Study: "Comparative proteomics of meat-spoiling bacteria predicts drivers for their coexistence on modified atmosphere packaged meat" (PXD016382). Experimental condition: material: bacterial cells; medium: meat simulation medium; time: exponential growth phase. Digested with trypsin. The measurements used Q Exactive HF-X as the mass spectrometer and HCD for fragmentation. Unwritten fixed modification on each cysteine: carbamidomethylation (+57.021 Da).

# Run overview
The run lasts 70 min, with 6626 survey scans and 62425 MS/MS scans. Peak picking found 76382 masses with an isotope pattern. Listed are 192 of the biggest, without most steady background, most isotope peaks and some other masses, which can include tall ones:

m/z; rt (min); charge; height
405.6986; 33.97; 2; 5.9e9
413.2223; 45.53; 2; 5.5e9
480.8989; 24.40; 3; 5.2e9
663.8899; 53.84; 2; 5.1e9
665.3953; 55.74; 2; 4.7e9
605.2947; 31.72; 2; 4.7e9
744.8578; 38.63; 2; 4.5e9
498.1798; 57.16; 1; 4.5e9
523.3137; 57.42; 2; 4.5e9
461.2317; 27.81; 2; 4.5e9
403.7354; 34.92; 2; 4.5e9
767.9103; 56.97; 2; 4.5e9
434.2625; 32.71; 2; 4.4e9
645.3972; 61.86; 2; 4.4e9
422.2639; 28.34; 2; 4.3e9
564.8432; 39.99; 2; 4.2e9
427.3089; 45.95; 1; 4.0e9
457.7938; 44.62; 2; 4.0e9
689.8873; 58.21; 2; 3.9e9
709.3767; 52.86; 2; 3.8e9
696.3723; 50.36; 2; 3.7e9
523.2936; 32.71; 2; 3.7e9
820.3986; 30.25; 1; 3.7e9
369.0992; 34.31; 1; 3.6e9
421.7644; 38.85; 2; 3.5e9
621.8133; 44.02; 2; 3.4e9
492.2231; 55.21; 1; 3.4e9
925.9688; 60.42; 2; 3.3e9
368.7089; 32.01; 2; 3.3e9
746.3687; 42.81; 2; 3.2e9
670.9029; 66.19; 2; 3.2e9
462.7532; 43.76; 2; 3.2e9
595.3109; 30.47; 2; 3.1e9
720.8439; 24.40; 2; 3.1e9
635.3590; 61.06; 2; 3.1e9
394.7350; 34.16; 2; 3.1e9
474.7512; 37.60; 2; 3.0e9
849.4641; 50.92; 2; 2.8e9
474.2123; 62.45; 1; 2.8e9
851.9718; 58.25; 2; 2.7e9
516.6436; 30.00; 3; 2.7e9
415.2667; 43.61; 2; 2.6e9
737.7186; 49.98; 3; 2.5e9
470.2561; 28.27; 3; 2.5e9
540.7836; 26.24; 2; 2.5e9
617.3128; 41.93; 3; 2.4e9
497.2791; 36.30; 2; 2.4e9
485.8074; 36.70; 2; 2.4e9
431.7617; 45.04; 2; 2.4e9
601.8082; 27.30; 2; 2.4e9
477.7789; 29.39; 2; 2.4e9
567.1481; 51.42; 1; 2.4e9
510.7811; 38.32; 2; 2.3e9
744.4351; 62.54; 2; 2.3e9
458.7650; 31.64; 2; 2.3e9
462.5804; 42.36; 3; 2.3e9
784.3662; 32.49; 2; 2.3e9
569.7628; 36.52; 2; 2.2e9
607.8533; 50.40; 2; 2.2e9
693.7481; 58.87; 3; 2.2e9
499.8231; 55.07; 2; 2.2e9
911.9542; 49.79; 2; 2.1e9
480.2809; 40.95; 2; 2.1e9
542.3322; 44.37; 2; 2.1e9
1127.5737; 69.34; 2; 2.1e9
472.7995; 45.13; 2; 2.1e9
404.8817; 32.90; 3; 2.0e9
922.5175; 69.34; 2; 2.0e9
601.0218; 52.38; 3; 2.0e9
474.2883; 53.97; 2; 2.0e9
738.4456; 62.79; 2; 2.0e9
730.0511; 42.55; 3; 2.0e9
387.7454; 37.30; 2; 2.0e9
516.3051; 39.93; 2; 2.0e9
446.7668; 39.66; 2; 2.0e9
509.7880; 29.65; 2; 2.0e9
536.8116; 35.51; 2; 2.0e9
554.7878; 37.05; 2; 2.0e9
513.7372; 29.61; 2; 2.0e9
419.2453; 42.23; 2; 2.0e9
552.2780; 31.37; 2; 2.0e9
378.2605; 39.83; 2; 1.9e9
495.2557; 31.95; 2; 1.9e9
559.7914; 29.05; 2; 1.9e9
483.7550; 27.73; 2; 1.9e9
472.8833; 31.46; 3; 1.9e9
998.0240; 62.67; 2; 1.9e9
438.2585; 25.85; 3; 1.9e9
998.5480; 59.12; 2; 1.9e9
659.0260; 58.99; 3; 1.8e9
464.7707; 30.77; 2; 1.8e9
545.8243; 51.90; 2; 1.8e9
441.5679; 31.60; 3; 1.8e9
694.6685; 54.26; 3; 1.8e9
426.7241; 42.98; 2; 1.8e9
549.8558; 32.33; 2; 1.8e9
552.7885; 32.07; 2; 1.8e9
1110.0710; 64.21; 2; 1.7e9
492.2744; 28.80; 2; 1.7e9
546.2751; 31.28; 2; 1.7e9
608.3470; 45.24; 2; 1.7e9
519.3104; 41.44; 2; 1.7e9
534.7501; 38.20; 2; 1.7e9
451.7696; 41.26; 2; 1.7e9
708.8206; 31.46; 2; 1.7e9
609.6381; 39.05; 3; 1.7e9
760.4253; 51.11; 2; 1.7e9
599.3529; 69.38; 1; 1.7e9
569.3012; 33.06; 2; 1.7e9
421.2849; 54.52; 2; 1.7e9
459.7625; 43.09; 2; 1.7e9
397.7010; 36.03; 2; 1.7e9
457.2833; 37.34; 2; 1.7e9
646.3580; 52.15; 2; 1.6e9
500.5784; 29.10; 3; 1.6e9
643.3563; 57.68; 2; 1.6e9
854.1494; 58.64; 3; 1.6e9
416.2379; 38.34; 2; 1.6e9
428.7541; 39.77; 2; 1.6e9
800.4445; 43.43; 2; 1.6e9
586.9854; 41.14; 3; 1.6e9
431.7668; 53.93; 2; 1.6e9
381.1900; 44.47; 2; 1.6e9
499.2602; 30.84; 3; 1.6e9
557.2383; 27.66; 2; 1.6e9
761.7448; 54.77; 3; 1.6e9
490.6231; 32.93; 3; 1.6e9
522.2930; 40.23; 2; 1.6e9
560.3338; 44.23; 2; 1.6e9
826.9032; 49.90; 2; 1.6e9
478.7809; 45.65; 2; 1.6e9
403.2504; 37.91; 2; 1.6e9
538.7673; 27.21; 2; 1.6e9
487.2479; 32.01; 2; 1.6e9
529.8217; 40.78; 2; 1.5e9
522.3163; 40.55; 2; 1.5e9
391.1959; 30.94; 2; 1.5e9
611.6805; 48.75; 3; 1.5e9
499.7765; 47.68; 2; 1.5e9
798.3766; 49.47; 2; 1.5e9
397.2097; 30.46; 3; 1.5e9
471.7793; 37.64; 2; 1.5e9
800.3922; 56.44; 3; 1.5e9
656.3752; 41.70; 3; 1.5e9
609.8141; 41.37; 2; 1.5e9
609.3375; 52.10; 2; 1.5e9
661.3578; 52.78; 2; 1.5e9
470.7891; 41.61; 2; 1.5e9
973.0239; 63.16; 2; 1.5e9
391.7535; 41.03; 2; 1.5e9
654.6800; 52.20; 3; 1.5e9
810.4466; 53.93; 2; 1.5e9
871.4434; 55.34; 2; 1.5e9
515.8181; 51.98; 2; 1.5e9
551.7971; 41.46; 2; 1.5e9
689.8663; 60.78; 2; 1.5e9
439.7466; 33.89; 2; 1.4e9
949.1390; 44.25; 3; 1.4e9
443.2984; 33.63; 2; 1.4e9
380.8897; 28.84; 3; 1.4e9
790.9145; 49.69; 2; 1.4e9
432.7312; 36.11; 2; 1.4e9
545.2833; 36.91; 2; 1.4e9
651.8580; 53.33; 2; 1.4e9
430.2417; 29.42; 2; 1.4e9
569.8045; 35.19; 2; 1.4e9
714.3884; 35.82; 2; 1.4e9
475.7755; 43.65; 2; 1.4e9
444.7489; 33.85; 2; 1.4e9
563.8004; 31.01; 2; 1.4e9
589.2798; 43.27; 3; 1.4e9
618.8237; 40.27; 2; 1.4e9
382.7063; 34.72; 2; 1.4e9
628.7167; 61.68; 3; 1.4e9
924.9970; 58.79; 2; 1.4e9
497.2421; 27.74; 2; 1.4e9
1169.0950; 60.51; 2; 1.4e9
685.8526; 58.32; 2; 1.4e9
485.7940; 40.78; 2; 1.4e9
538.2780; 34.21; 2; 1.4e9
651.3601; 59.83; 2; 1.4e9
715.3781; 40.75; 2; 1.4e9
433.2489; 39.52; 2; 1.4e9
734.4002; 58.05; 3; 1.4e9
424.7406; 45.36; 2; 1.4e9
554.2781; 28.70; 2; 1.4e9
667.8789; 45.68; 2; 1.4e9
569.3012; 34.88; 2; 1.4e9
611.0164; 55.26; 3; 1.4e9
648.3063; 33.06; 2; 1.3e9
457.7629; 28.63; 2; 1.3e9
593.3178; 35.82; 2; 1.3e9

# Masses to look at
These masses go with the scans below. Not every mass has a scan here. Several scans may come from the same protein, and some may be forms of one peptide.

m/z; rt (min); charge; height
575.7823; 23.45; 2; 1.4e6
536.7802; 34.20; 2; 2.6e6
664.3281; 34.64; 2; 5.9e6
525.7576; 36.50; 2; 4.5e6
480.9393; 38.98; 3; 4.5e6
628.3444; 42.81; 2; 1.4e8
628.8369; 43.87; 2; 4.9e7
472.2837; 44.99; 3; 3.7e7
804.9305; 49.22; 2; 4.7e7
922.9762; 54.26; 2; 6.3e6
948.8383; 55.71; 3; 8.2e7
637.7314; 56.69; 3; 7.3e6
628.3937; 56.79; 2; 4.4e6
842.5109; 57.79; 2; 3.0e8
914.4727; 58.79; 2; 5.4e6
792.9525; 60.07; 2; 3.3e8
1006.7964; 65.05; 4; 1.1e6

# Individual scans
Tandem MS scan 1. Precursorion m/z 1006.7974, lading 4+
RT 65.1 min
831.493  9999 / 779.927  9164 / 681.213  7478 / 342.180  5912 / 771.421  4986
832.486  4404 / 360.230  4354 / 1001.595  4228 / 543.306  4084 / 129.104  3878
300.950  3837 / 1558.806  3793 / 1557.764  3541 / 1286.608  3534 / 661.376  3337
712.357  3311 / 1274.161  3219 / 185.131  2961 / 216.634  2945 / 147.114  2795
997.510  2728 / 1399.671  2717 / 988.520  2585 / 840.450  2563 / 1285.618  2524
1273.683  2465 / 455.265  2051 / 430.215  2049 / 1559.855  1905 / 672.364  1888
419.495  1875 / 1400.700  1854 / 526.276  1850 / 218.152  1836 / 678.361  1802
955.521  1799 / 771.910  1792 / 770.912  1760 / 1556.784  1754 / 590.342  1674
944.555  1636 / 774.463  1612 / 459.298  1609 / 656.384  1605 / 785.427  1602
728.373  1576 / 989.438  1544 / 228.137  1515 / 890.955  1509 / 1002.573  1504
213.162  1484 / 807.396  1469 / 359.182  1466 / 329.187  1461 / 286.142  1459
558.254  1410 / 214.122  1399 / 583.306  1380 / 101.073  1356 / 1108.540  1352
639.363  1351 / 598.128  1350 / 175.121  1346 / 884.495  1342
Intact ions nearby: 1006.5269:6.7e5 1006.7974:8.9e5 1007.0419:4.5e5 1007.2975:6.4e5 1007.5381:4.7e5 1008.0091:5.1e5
What each peak is:
- y1 +K, 147.114
- y2 +A, 218.152
- y4 +AA, 360.230
- y5 +V, 459.298
- y6 +M, 590.342
- y7 +A, 661.376
- y8 +L, 774.463
- y9 +G, 831.493
- y10 +I, 944.555
- y11 +G, 1001.595
- y14 +GNT, 1273.683
- y17 +PTS, 1558.806
- y17^2, 779.927
- b2 +IA, 185.131
- b5 +LNM, 543.306
- b6 +I, 656.384
- b7 +E, 785.427
- b8 +V, 884.495
- b9 +A, 955.521
- b13, 1399.671
- y1-18, 129.104
- y15-17^2, 672.364
- y17-18^2, 770.912
- y17-17^2, 771.421
- b5-17, 526.276
- b6-17, 639.363
- internal AAA, 214.122
- internal GIG, 228.137
- internal PTS, 286.142
- internal TGIG, 329.187
- internal LNM, 359.182
- internal ALNM, 430.215
- internal PTSGNT, 558.254
Plausible peptides:
* IALNMIEVAEEEGILKPGDTIVEPTSGNTGIGLAMVAAAK as its M+1 isotope 90%
Protein: Cysteine synthase (cysK, A0AAW9JW30)

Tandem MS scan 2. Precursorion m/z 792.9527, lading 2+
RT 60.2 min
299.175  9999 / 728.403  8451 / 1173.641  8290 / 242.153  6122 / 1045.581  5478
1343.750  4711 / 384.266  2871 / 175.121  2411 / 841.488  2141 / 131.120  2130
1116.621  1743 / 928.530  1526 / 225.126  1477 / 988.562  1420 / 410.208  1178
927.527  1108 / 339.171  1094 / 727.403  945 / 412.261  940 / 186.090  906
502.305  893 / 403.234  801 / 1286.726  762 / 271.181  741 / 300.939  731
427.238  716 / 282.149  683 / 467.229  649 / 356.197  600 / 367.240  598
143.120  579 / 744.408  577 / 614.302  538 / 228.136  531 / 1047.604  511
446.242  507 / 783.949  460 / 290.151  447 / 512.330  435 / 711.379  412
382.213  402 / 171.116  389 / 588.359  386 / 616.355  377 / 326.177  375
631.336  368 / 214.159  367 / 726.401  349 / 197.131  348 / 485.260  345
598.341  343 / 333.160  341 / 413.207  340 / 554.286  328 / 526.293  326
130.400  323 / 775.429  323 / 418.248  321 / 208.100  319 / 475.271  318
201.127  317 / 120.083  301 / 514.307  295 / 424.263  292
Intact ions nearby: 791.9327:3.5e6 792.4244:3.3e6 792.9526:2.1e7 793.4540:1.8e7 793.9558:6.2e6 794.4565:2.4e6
What each peak is:
- y1 +R, 175.121
- y2 +D, 290.151
- y3 +L, 403.234
- y4 +V, 502.305
- y6 +PE, 728.403
- y7 +I, 841.488
- y8 +F, 988.562
- y9 +G, 1045.581
- y10 +A, 1116.621
- y11 +G, 1173.641
- y12 +I, 1286.726
- y13 +G, 1343.750
- b2 +IQ, 242.153
- b3 +G, 299.175
- b4 +I, 412.261
- b8, 744.408
- y6-17, 711.379
- y14-18^2, 727.403
- b2-17, 225.126
- b3-17, 282.149
- b8-18, 726.401
- a2, 214.159
- a3, 271.181
- a4, 384.266
- precursor-18^2, 783.949
- internal GI-28, 143.120
- internal GI, 171.116
- internal QG, 186.090
- internal GIG, 228.136
- internal PEV, 326.177
- internal GAGF, 333.160
- internal QGIG, 356.197
- internal PEVLD, 554.286
- imm F, 120.083
Plausible peptides:
* IQGIGAGFIPEVLDR 99%
Protein: Cysteine synthase (cysK, A0AAW9JW30)

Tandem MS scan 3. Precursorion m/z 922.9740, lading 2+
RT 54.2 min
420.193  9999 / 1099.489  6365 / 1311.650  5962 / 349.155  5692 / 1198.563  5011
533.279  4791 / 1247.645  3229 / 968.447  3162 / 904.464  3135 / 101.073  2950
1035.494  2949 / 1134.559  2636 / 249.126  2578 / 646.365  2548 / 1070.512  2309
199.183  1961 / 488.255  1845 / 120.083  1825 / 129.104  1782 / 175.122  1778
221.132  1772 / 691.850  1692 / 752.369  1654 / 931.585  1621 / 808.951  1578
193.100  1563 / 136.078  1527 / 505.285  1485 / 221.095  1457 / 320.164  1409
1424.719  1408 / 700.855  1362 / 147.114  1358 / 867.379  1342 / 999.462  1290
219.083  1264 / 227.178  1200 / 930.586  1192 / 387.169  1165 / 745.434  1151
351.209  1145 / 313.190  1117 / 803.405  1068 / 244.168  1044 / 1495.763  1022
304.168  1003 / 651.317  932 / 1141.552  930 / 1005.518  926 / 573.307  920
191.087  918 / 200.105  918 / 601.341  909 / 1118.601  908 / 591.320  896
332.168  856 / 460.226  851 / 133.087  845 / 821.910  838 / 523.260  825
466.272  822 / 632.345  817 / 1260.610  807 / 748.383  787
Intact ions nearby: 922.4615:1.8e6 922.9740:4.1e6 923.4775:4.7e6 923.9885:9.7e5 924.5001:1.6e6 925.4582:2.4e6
What each peak is:
- y1 +R, 175.122
- y2 +E, 304.168
- y5 +M(ox)SI, 651.317
- y6 +T, 752.369
- y8 +TD, 968.447
- y9 +M, 1099.489
- y10 +V, 1198.563
- y11 +L, 1311.650
- y12 +I, 1424.719
- y13 +A, 1495.763
- y13^2, 748.383
- b2 +GY, 221.095
- b3 +Q, 349.155
- b4 +A, 420.193
- b5 +I, 533.279
- b6 +L, 646.365
- b7 +V, 745.434
- y9-64, 1035.494
- y10-64, 1134.559
- y11-64, 1247.645
- y14-18^2, 803.405
- a2, 193.100
- a5, 505.285
- internal IL-28, 199.183
- internal QA, 200.105
- internal IL, 227.178
- internal QAI, 313.190
- internal VMT, 332.168
- imm Q, 101.073
- imm Y, 136.078
Plausible peptides:
* GYQAILVMTDTM(ox)SIER as its M+1 isotope 90%
Protein: Cysteine synthase (cysK, A0AAW9JW30)

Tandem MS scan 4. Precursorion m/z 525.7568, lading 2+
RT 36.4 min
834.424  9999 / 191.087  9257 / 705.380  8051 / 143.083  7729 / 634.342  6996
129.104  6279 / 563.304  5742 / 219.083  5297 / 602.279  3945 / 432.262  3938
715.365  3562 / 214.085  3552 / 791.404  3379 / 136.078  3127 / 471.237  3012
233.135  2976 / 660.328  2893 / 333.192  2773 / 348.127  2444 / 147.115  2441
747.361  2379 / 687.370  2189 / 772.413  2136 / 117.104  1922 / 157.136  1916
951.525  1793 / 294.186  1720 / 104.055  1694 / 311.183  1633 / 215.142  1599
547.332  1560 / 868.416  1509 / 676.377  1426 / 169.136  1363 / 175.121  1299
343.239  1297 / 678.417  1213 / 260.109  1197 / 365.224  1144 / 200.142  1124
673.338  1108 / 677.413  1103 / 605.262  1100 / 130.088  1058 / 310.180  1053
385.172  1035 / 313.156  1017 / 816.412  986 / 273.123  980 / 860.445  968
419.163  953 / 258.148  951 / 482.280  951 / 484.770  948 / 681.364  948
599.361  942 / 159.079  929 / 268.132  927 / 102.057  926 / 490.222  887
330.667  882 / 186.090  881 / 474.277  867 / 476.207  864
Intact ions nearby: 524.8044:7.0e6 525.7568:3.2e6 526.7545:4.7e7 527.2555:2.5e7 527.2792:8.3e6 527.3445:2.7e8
What each peak is:
- y1 +K, 147.115
- y2 +F, 294.186
- y5 +GPV, 547.332
- y6 +E, 676.377
- y7 +D, 791.404
- b2 +VC, 260.109
- y1-18, 129.104
- y1-17, 130.088
- imm E, 102.057
Plausible peptides:
* VCDEGPVFK 90%
Protein: Dihydroorotate dehydrogenase B (NAD(+)), electron transfer subunit (pyrK, A0AAW9K6H8)
Probable second peptide in the scan: SMEAAMVTGR, 2+, precursor 526.75. Ions: y1 175.121, b2 219.083, y3 333.192, b3 348.127, b4 419.163, y4 432.262, y5 563.304, y6 634.342, y7 705.380, y8 834.424

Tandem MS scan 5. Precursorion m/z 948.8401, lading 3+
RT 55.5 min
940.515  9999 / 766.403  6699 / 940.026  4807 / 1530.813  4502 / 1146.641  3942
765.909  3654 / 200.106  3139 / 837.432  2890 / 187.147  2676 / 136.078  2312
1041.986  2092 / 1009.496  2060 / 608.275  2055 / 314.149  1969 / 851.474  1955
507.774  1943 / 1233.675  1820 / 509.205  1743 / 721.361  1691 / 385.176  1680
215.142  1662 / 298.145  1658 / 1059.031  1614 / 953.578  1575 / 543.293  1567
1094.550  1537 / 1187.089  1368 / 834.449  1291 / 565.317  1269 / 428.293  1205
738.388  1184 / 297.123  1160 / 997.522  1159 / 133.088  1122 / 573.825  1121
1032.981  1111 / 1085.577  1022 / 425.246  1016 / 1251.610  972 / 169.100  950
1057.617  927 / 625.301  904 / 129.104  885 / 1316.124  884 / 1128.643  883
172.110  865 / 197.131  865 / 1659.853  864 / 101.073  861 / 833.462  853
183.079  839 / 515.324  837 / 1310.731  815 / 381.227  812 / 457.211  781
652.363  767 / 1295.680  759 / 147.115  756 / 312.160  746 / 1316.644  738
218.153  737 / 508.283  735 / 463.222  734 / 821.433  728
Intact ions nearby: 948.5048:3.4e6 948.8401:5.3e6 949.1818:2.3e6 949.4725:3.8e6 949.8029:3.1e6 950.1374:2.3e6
What each peak is:
- y1 +K, 147.115
- y3 +PH, 381.227
- y5 +PS, 565.317
- y9, 837.432
- y12 +PVL, 1146.641
- y12^2, 573.825
- y13 +S, 1233.675
- y16 +PAE, 1530.813
- y16^2, 765.909
- y17 +E, 1659.853
- b2 +QA, 200.106
- b3 +N, 314.149
- b6 +PDV, 625.301
- b7 +L, 738.388
- b8 +I, 851.474
- b10 +YA, 1085.577
- y1-18, 129.104
- y17-18^2, 821.433
- b2-17, 183.079
- b3-17, 297.123
- b5-17, 509.205
- b6-17, 608.275
- b7-17, 721.361
- b8-18, 833.462
- b8-17, 834.449
- b12-18, 1295.680
- a1, 101.073
- a2, 172.110
- internal PA, 169.100
- internal PV, 197.131
- internal EPA, 298.145
- internal PDV, 312.160
- internal PAES, 385.176
- internal PDVL, 425.246
- internal YAVE, 463.222
- imm Y, 136.078
Plausible peptides:
* QANPDVLIYAVEPAESPVLAGGSPSPHK as its M+1 isotope 99%
Protein: Cysteine synthase (cysK, A0AAW9JW30)

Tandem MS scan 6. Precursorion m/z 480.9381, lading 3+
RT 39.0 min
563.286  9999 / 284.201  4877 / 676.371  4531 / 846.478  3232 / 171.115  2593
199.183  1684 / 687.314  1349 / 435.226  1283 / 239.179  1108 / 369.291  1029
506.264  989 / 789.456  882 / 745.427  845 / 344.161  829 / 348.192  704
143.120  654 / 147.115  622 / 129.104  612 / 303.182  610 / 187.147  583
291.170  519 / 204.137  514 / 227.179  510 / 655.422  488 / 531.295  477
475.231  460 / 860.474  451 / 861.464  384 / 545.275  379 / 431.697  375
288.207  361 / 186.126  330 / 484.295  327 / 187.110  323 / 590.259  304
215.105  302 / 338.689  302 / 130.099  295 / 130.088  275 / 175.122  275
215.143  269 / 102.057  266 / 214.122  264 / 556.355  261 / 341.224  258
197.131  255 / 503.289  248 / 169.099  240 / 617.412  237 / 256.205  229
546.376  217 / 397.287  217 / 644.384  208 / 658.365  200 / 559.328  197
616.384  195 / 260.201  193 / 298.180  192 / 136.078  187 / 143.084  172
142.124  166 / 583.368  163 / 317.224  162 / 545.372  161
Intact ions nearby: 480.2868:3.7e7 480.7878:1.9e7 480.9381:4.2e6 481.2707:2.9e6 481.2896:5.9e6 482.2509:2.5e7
What each peak is:
- y1 +R, 175.122
- y4 +NGE, 475.231
- y5 +D, 590.259
- y6 +P, 687.314
- y6^2, 344.161
- b2 +GK, 186.126
- b6, 556.355
- b7 +V, 655.422
- b2-17, 169.099
- imm E, 102.057
Plausible peptides:
* GKSVLAVVPDNGER 85%
Protein: Cysteine synthase (cysK, A0AAW9JW30)
Probable second peptide in the scan: LTTIIDQR, 2+, precursor 480.29. Ions: b2 215.143, y2 303.182, y4 531.295, y5 644.384, y6 745.427, y7 846.478

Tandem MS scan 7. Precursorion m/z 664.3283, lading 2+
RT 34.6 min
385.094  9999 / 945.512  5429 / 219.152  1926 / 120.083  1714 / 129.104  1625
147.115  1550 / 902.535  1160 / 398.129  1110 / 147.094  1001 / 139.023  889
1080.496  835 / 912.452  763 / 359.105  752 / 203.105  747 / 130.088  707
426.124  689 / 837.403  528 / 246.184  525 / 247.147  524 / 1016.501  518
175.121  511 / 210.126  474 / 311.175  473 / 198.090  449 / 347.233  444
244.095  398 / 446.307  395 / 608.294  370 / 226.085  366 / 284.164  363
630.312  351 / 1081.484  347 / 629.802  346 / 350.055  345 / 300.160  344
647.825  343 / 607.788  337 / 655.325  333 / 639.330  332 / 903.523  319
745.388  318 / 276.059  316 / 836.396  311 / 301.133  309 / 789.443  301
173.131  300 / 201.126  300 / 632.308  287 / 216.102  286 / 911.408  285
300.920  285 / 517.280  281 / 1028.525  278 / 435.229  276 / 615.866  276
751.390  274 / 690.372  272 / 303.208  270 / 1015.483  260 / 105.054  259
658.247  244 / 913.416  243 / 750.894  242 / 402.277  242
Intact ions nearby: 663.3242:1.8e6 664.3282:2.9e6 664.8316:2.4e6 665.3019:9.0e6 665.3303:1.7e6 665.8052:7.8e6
What each peak is: nothing assigned
Plausible peptides: unknown

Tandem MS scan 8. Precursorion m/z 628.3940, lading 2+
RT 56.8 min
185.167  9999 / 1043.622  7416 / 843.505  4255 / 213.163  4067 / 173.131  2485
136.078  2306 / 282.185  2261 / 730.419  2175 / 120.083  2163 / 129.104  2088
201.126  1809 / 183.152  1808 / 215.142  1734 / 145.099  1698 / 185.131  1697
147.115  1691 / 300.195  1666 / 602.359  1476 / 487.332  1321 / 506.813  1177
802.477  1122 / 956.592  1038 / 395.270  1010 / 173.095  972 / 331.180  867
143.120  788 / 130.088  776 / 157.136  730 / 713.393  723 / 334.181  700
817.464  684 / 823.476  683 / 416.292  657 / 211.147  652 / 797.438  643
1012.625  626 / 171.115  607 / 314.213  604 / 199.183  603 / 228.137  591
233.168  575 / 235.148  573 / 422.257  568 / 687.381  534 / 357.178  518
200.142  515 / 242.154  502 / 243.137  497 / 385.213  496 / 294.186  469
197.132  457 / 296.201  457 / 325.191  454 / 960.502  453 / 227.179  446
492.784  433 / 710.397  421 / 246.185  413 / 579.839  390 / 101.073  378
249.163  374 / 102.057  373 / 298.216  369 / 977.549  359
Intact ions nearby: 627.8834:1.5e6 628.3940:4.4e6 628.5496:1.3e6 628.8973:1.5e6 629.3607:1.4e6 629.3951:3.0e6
What each peak is:
- y1 +K, 147.115
- y2 +V, 246.185
- y4 +GL, 416.292
- y5 +A, 487.332
- y6 +D, 602.359
- y7 +Q, 730.419
- y8 +L, 843.505
- y8^2, 422.257
- y9 +I, 956.592
- y10 +S, 1043.622
- b2 +VI, 213.163
- b3 +S, 300.195
- y1-18, 129.104
- y1-17, 130.088
- y7-17, 713.393
- b3-18, 282.185
- b4-18, 395.270
- a2, 185.167
- internal GL-28, 143.120
- internal GL, 171.115
- internal IS-28, 173.131
- internal IL-28, 199.183
- internal IS, 201.126
- internal IL, 227.179
- internal LQ, 242.154
- internal ISI-18, 296.201
- internal ISI, 314.213
- imm Q, 101.073
Plausible peptides:
* VISILQDAGLVK 99%
Protein: Lipoprotein (RAK27_00445, A0AAW9JXN9)

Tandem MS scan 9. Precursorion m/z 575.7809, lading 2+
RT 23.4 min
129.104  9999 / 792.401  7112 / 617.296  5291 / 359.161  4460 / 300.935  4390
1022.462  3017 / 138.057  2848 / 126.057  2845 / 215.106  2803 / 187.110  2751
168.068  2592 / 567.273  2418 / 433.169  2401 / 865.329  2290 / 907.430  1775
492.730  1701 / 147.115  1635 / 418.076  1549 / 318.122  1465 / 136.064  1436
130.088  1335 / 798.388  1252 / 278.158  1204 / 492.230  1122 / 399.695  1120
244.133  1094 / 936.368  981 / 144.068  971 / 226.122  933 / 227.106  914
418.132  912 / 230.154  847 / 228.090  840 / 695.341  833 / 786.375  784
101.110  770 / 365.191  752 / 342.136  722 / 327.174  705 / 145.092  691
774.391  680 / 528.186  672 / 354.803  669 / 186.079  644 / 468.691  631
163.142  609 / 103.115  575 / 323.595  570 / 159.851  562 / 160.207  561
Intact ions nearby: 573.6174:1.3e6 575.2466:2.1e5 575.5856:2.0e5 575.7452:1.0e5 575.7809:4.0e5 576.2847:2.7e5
What each peak is:
- y1 +K, 147.115
- y2 +M, 278.158
- y3 +S, 365.191
- y8, 792.401
- y9 +D, 907.430
- y10 +D, 1022.462
- b2 +KD, 244.133
- b3 +D, 359.161
- b8, 786.375
- y1-18, 129.104
- y1-17, 130.088
- y8-18, 774.391
- b2-18, 226.122
- b2-17, 227.106
- b3-17, 342.136
- a1, 101.110
- precursor-17^2, 567.273
- internal PTGA, 327.174
Plausible peptides:
* KDDPTGATSMK 99%
Protein: Dihydroorotate dehydrogenase B (NAD(+)), electron transfer subunit (pyrK, A0AAW9K6H8)

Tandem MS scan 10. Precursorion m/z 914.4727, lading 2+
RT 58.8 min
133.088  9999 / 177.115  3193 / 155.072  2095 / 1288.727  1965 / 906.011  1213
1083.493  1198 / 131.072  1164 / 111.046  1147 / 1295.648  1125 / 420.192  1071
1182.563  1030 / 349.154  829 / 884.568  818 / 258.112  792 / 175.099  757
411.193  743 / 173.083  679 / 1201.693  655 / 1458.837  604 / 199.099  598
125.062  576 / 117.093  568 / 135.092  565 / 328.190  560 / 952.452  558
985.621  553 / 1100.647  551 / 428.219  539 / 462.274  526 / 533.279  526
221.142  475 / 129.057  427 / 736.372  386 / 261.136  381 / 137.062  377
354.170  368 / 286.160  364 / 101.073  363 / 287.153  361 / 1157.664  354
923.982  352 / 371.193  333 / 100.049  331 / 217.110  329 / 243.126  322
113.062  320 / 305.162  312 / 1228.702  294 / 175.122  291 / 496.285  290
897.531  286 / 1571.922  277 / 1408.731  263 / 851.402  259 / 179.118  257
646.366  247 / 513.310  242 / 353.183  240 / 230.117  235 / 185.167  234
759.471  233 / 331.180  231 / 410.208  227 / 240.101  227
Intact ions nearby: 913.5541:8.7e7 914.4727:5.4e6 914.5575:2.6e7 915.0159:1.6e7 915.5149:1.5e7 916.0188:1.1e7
What each peak is:
- y1 +R, 175.122
- y6, 736.372
- y7 +D, 851.402
- y8 +T, 952.452
- y9 +M, 1083.493
- y10 +V, 1182.563
- y11 +L, 1295.648
- y12 +I, 1408.731
- b3 +GYQ, 349.154
- b4 +A, 420.192
- b5 +I, 533.279
- b6 +L, 646.366
- imm Q, 101.073
Plausible peptides:
* GYQAILVMTDTMSIER 90%
Protein: Cysteine synthase (cysK, A0AAW9JW30)

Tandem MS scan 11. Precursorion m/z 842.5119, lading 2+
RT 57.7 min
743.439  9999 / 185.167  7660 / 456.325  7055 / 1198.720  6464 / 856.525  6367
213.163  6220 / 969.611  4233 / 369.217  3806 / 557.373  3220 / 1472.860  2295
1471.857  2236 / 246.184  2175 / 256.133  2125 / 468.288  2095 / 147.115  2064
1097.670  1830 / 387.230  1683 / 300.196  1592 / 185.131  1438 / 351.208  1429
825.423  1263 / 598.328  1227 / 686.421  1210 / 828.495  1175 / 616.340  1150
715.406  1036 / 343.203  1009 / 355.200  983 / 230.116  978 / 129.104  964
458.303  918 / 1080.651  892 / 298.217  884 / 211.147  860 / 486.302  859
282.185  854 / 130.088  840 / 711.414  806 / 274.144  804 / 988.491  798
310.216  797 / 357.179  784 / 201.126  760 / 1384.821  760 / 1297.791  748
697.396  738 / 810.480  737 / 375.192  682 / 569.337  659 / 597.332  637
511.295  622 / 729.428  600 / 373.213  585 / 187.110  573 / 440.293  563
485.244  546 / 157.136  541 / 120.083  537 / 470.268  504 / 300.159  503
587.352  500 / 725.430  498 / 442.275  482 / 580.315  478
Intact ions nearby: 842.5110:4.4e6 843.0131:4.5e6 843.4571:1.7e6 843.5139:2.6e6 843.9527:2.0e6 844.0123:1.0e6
What each peak is:
- y1 +K, 147.115
- y2 +V, 246.184
- y4 +PI, 456.325
- y5 +T, 557.373
- y6 +E, 686.421
- y7 +G, 743.439
- y8 +I, 856.525
- y9 +L, 969.611
- y10 +Q, 1097.670
- y11 +T, 1198.720
- y12 +V, 1297.791
- y13 +S, 1384.821
- y14 +S, 1471.857
- b2 +IV, 213.163
- b3 +S, 300.196
- b4 +S, 387.230
- b5 +V, 486.302
- b6 +T, 587.352
- b7 +Q, 715.406
- b8 +L, 828.495
- y1-18, 129.104
- y1-17, 130.088
- y7-18, 725.430
- y10-17, 1080.651
- b3-18, 282.185
- b4-18, 369.217
- b5-18, 468.288
- b6-18, 569.337
- b7-18, 697.396
- b8-18, 810.480
- a2, 185.167
- a5, 458.303
- internal VS, 187.110
- internal VT, 201.126
- internal PI, 211.147
- internal TQ, 230.116
- internal VSS-18, 256.133
- internal VSS, 274.144
- internal IGE, 300.159
- internal PIV, 310.216
- internal TQL, 343.203
- internal VSSV, 373.213
- internal SSVT, 375.192
- internal VTQL, 442.275
- y14 iso1, 1472.860
Plausible peptides:
* IVSSVTQLIGETPIVK 99%
Protein: Cysteine synthase (cysK, A0AAW9JW30)

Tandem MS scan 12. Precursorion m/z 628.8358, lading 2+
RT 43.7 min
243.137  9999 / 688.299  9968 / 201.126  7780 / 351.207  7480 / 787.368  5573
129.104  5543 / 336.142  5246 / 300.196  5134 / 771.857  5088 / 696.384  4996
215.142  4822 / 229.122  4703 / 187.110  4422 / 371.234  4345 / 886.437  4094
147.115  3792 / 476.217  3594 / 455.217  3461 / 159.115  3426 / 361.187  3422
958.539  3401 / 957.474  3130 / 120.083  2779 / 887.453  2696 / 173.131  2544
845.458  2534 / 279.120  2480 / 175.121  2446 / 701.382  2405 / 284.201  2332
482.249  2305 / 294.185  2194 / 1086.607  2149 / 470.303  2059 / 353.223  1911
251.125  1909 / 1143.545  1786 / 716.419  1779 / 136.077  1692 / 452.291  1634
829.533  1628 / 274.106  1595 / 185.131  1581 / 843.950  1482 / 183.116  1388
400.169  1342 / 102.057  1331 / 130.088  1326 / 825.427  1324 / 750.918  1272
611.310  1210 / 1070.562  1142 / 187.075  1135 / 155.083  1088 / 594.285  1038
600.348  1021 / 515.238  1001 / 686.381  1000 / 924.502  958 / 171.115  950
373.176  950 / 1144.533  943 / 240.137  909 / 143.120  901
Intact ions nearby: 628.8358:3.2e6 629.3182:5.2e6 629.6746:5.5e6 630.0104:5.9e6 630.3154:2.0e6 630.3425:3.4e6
What each peak is:
- y1 +R, 175.121
- y3 +GE, 361.187
- y4 +N(deam), 476.217
- y6 +PD, 688.299
- y7 +V, 787.368
- y8 +V, 886.437
- y9 +A, 957.474
- y10 +L, 1070.562
- b2 +SV, 187.110
- b3 +L, 300.196
- b4 +A, 371.234
- b5 +V, 470.303
- y6-17^2, 336.142
- b4-18, 353.223
- b5-18, 452.291
- a2, 159.115
- internal VLA, 284.201
- imm E, 102.057
Plausible peptides:
* SVLAVVPDN(deam)GER 99%
Protein: Cysteine synthase (cysK, A0AAW9JW30)

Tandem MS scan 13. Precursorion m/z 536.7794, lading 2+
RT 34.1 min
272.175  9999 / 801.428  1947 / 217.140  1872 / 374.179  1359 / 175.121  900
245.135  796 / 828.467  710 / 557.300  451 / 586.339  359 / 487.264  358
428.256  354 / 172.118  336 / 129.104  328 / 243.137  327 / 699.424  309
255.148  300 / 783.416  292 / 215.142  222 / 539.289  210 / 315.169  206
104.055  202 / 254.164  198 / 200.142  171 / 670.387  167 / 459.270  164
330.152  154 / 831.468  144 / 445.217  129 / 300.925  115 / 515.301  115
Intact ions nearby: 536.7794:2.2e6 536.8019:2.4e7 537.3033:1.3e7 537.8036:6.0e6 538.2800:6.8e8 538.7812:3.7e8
What each peak is: nothing assigned
Plausible peptides: unknown

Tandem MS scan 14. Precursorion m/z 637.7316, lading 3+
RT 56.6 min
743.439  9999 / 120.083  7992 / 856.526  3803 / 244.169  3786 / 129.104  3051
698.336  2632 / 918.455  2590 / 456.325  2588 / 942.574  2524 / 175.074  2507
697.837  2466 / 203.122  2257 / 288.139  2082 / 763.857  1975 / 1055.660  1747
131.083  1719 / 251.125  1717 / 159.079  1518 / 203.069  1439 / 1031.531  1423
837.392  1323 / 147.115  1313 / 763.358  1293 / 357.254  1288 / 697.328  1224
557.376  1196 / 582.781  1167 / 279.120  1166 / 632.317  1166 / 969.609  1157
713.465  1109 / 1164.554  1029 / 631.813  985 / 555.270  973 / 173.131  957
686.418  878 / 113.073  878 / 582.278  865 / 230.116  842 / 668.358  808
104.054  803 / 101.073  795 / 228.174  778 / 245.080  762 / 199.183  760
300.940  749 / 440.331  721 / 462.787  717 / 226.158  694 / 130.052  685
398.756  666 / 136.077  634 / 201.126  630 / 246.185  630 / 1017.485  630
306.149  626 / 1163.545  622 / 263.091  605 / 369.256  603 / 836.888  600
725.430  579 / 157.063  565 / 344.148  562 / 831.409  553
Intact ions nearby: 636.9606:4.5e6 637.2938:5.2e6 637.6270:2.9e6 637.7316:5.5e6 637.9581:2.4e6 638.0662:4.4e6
Against scan 11, the neutral mass is about 227.16 Da heavier. Shared peaks include that scan's y1, y2, y4, y5, y6, y7, y8 and y9. Moved by the same mass: scan 11's b2 to 440.331 (b4 here), b5 to 713.465 (b7 here), b7 to 942.574 (b9 here), b8 to 1055.660 (b10 here).
What each peak is:
- y1 +K, 147.115
- y2 +V, 246.185
- y4 +PI, 456.325
- y5 +T, 557.376
- y6 +E, 686.418
- y7 +G, 743.439
- y8 +I, 856.526
- y9 +L, 969.609
- b2 +VK, 228.174
- b4 +IV, 440.331
- b7 +SSV, 713.465
- b9 +TQ, 942.574
- b10 +L, 1055.660
- y1-18, 129.104
- y7-18, 725.430
- b8-18^2, 398.756
- b9-18^2, 462.787
- imm Q, 101.073
Plausible peptides:
* VKIVSSVTQLIGETPIVK 99%
Protein: Cysteine synthase (cysK, A0AAW9JW30)

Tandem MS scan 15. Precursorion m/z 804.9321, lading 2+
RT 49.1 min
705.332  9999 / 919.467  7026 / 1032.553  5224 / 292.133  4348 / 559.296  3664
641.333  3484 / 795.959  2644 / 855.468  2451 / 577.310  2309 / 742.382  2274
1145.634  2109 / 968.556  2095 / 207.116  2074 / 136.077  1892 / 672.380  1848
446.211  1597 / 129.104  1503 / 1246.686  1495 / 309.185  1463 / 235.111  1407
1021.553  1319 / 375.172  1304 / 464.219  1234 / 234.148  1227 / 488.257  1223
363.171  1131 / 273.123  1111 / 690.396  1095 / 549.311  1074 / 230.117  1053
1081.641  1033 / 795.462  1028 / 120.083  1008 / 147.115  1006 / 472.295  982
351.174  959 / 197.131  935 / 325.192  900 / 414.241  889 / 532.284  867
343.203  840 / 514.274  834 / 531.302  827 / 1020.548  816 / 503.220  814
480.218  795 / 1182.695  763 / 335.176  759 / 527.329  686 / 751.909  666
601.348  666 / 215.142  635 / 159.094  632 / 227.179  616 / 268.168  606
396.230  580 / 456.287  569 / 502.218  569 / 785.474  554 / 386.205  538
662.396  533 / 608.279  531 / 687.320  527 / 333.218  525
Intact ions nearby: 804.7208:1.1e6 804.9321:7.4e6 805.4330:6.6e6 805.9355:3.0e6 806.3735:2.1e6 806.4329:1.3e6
What each peak is: nothing assigned
Plausible peptides: unknown

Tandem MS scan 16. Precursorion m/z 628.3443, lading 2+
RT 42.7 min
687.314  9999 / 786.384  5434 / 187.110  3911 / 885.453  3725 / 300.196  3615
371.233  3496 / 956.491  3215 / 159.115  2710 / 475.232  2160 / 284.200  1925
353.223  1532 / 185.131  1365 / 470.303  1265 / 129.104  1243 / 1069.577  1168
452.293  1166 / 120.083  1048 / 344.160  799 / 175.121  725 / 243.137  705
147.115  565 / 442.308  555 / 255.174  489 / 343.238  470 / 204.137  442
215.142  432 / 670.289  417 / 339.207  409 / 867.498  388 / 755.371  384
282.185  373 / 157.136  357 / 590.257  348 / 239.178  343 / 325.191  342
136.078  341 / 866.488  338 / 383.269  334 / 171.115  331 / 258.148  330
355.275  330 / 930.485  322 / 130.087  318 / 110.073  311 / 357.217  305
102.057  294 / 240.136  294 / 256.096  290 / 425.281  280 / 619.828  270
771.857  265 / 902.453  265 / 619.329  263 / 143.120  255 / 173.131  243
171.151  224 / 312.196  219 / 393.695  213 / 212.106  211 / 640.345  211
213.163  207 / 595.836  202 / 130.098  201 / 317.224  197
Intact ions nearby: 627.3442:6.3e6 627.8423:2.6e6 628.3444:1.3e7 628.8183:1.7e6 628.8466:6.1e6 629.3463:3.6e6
Compared with scan 12, this peptide measures about 0.98 Da lighter. Shared peaks include that scan's b2, b3, b4, b5 and y1. Shifted by that mass: that scan's y4 to 475.232, y6 to 687.314, y7 to 786.384, y8 to 885.453, y9 to 956.491.
What each peak is:
- y1 +R, 175.121
- y4 +NGE, 475.232
- y5 +D, 590.257
- y6 +P, 687.314
- y6^2, 344.160
- y7 +V, 786.384
- y7^2, 393.695
- y8 +V, 885.453
- y9 +A, 956.491
- y10 +L, 1069.577
- b2 +SV, 187.110
- b3 +L, 300.196
- b4 +A, 371.233
- b5 +V, 470.303
- y6-17, 670.289
- b3-18, 282.185
- b4-18, 353.223
- b5-18, 452.293
- a2, 159.115
- a4, 343.238
- a5, 442.308
- precursor-17^2, 619.828
- internal AV-28, 143.120
- internal LA-28, 157.136
- internal AV, 171.115
- internal LA, 185.131
- internal VL, 213.163
- internal VLA, 284.200
- internal VLAV, 383.269
- imm E, 102.057
Plausible peptides:
* SVLAVVPDNGER 99%
Protein: Cysteine synthase (cysK, A0AAW9JW30)

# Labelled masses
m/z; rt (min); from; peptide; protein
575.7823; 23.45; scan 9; KDDPTGATSMK; pyrK
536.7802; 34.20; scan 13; unlabelled; -
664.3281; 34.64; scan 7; unlabelled; -
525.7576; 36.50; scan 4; VCDEGPVFK; pyrK
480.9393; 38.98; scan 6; GKSVLAVVPDNGER; cysK
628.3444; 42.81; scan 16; SVLAVVPDNGER; cysK
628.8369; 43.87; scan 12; SVLAVVPDN(deam)GER; cysK
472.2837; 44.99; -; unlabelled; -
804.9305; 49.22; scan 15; unlabelled; -
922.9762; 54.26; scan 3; GYQAILVMTDTM(ox)SIER as its M+1 isotope; cysK
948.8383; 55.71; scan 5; QANPDVLIYAVEPAESPVLAGGSPSPHK as its M+1 isotope; cysK
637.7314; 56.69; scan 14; VKIVSSVTQLIGETPIVK; cysK
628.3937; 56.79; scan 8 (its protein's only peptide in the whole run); VISILQDAGLVK; Lipoprotein (A0AAW9JXN9) (rests on one peptide)
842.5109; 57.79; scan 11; IVSSVTQLIGETPIVK; cysK
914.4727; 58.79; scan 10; GYQAILVMTDTMSIER; cysK
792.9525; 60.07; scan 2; IQGIGAGFIPEVLDR; cysK
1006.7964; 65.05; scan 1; IALNMIEVAEEEGILKPGDTIVEPTSGNTGIGLAMVAAAK as its M+1 isotope; cysK

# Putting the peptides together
- Scans 1, 2, 3, 5, 6, 10, 11, 12, 14 and 16: 8 peptides of Cysteine synthase (cysK, A0AAW9JW30). These scans cover residues 2-19, 48-103, 193-235 and 285-298 of its 311 residues.
- Scans 4 and 9: 2 peptides of Dihydroorotate dehydrogenase B (NAD(+)), electron transfer subunit (pyrK, A0AAW9K6H8). These scans cover residues 234-253 of its 259 residues.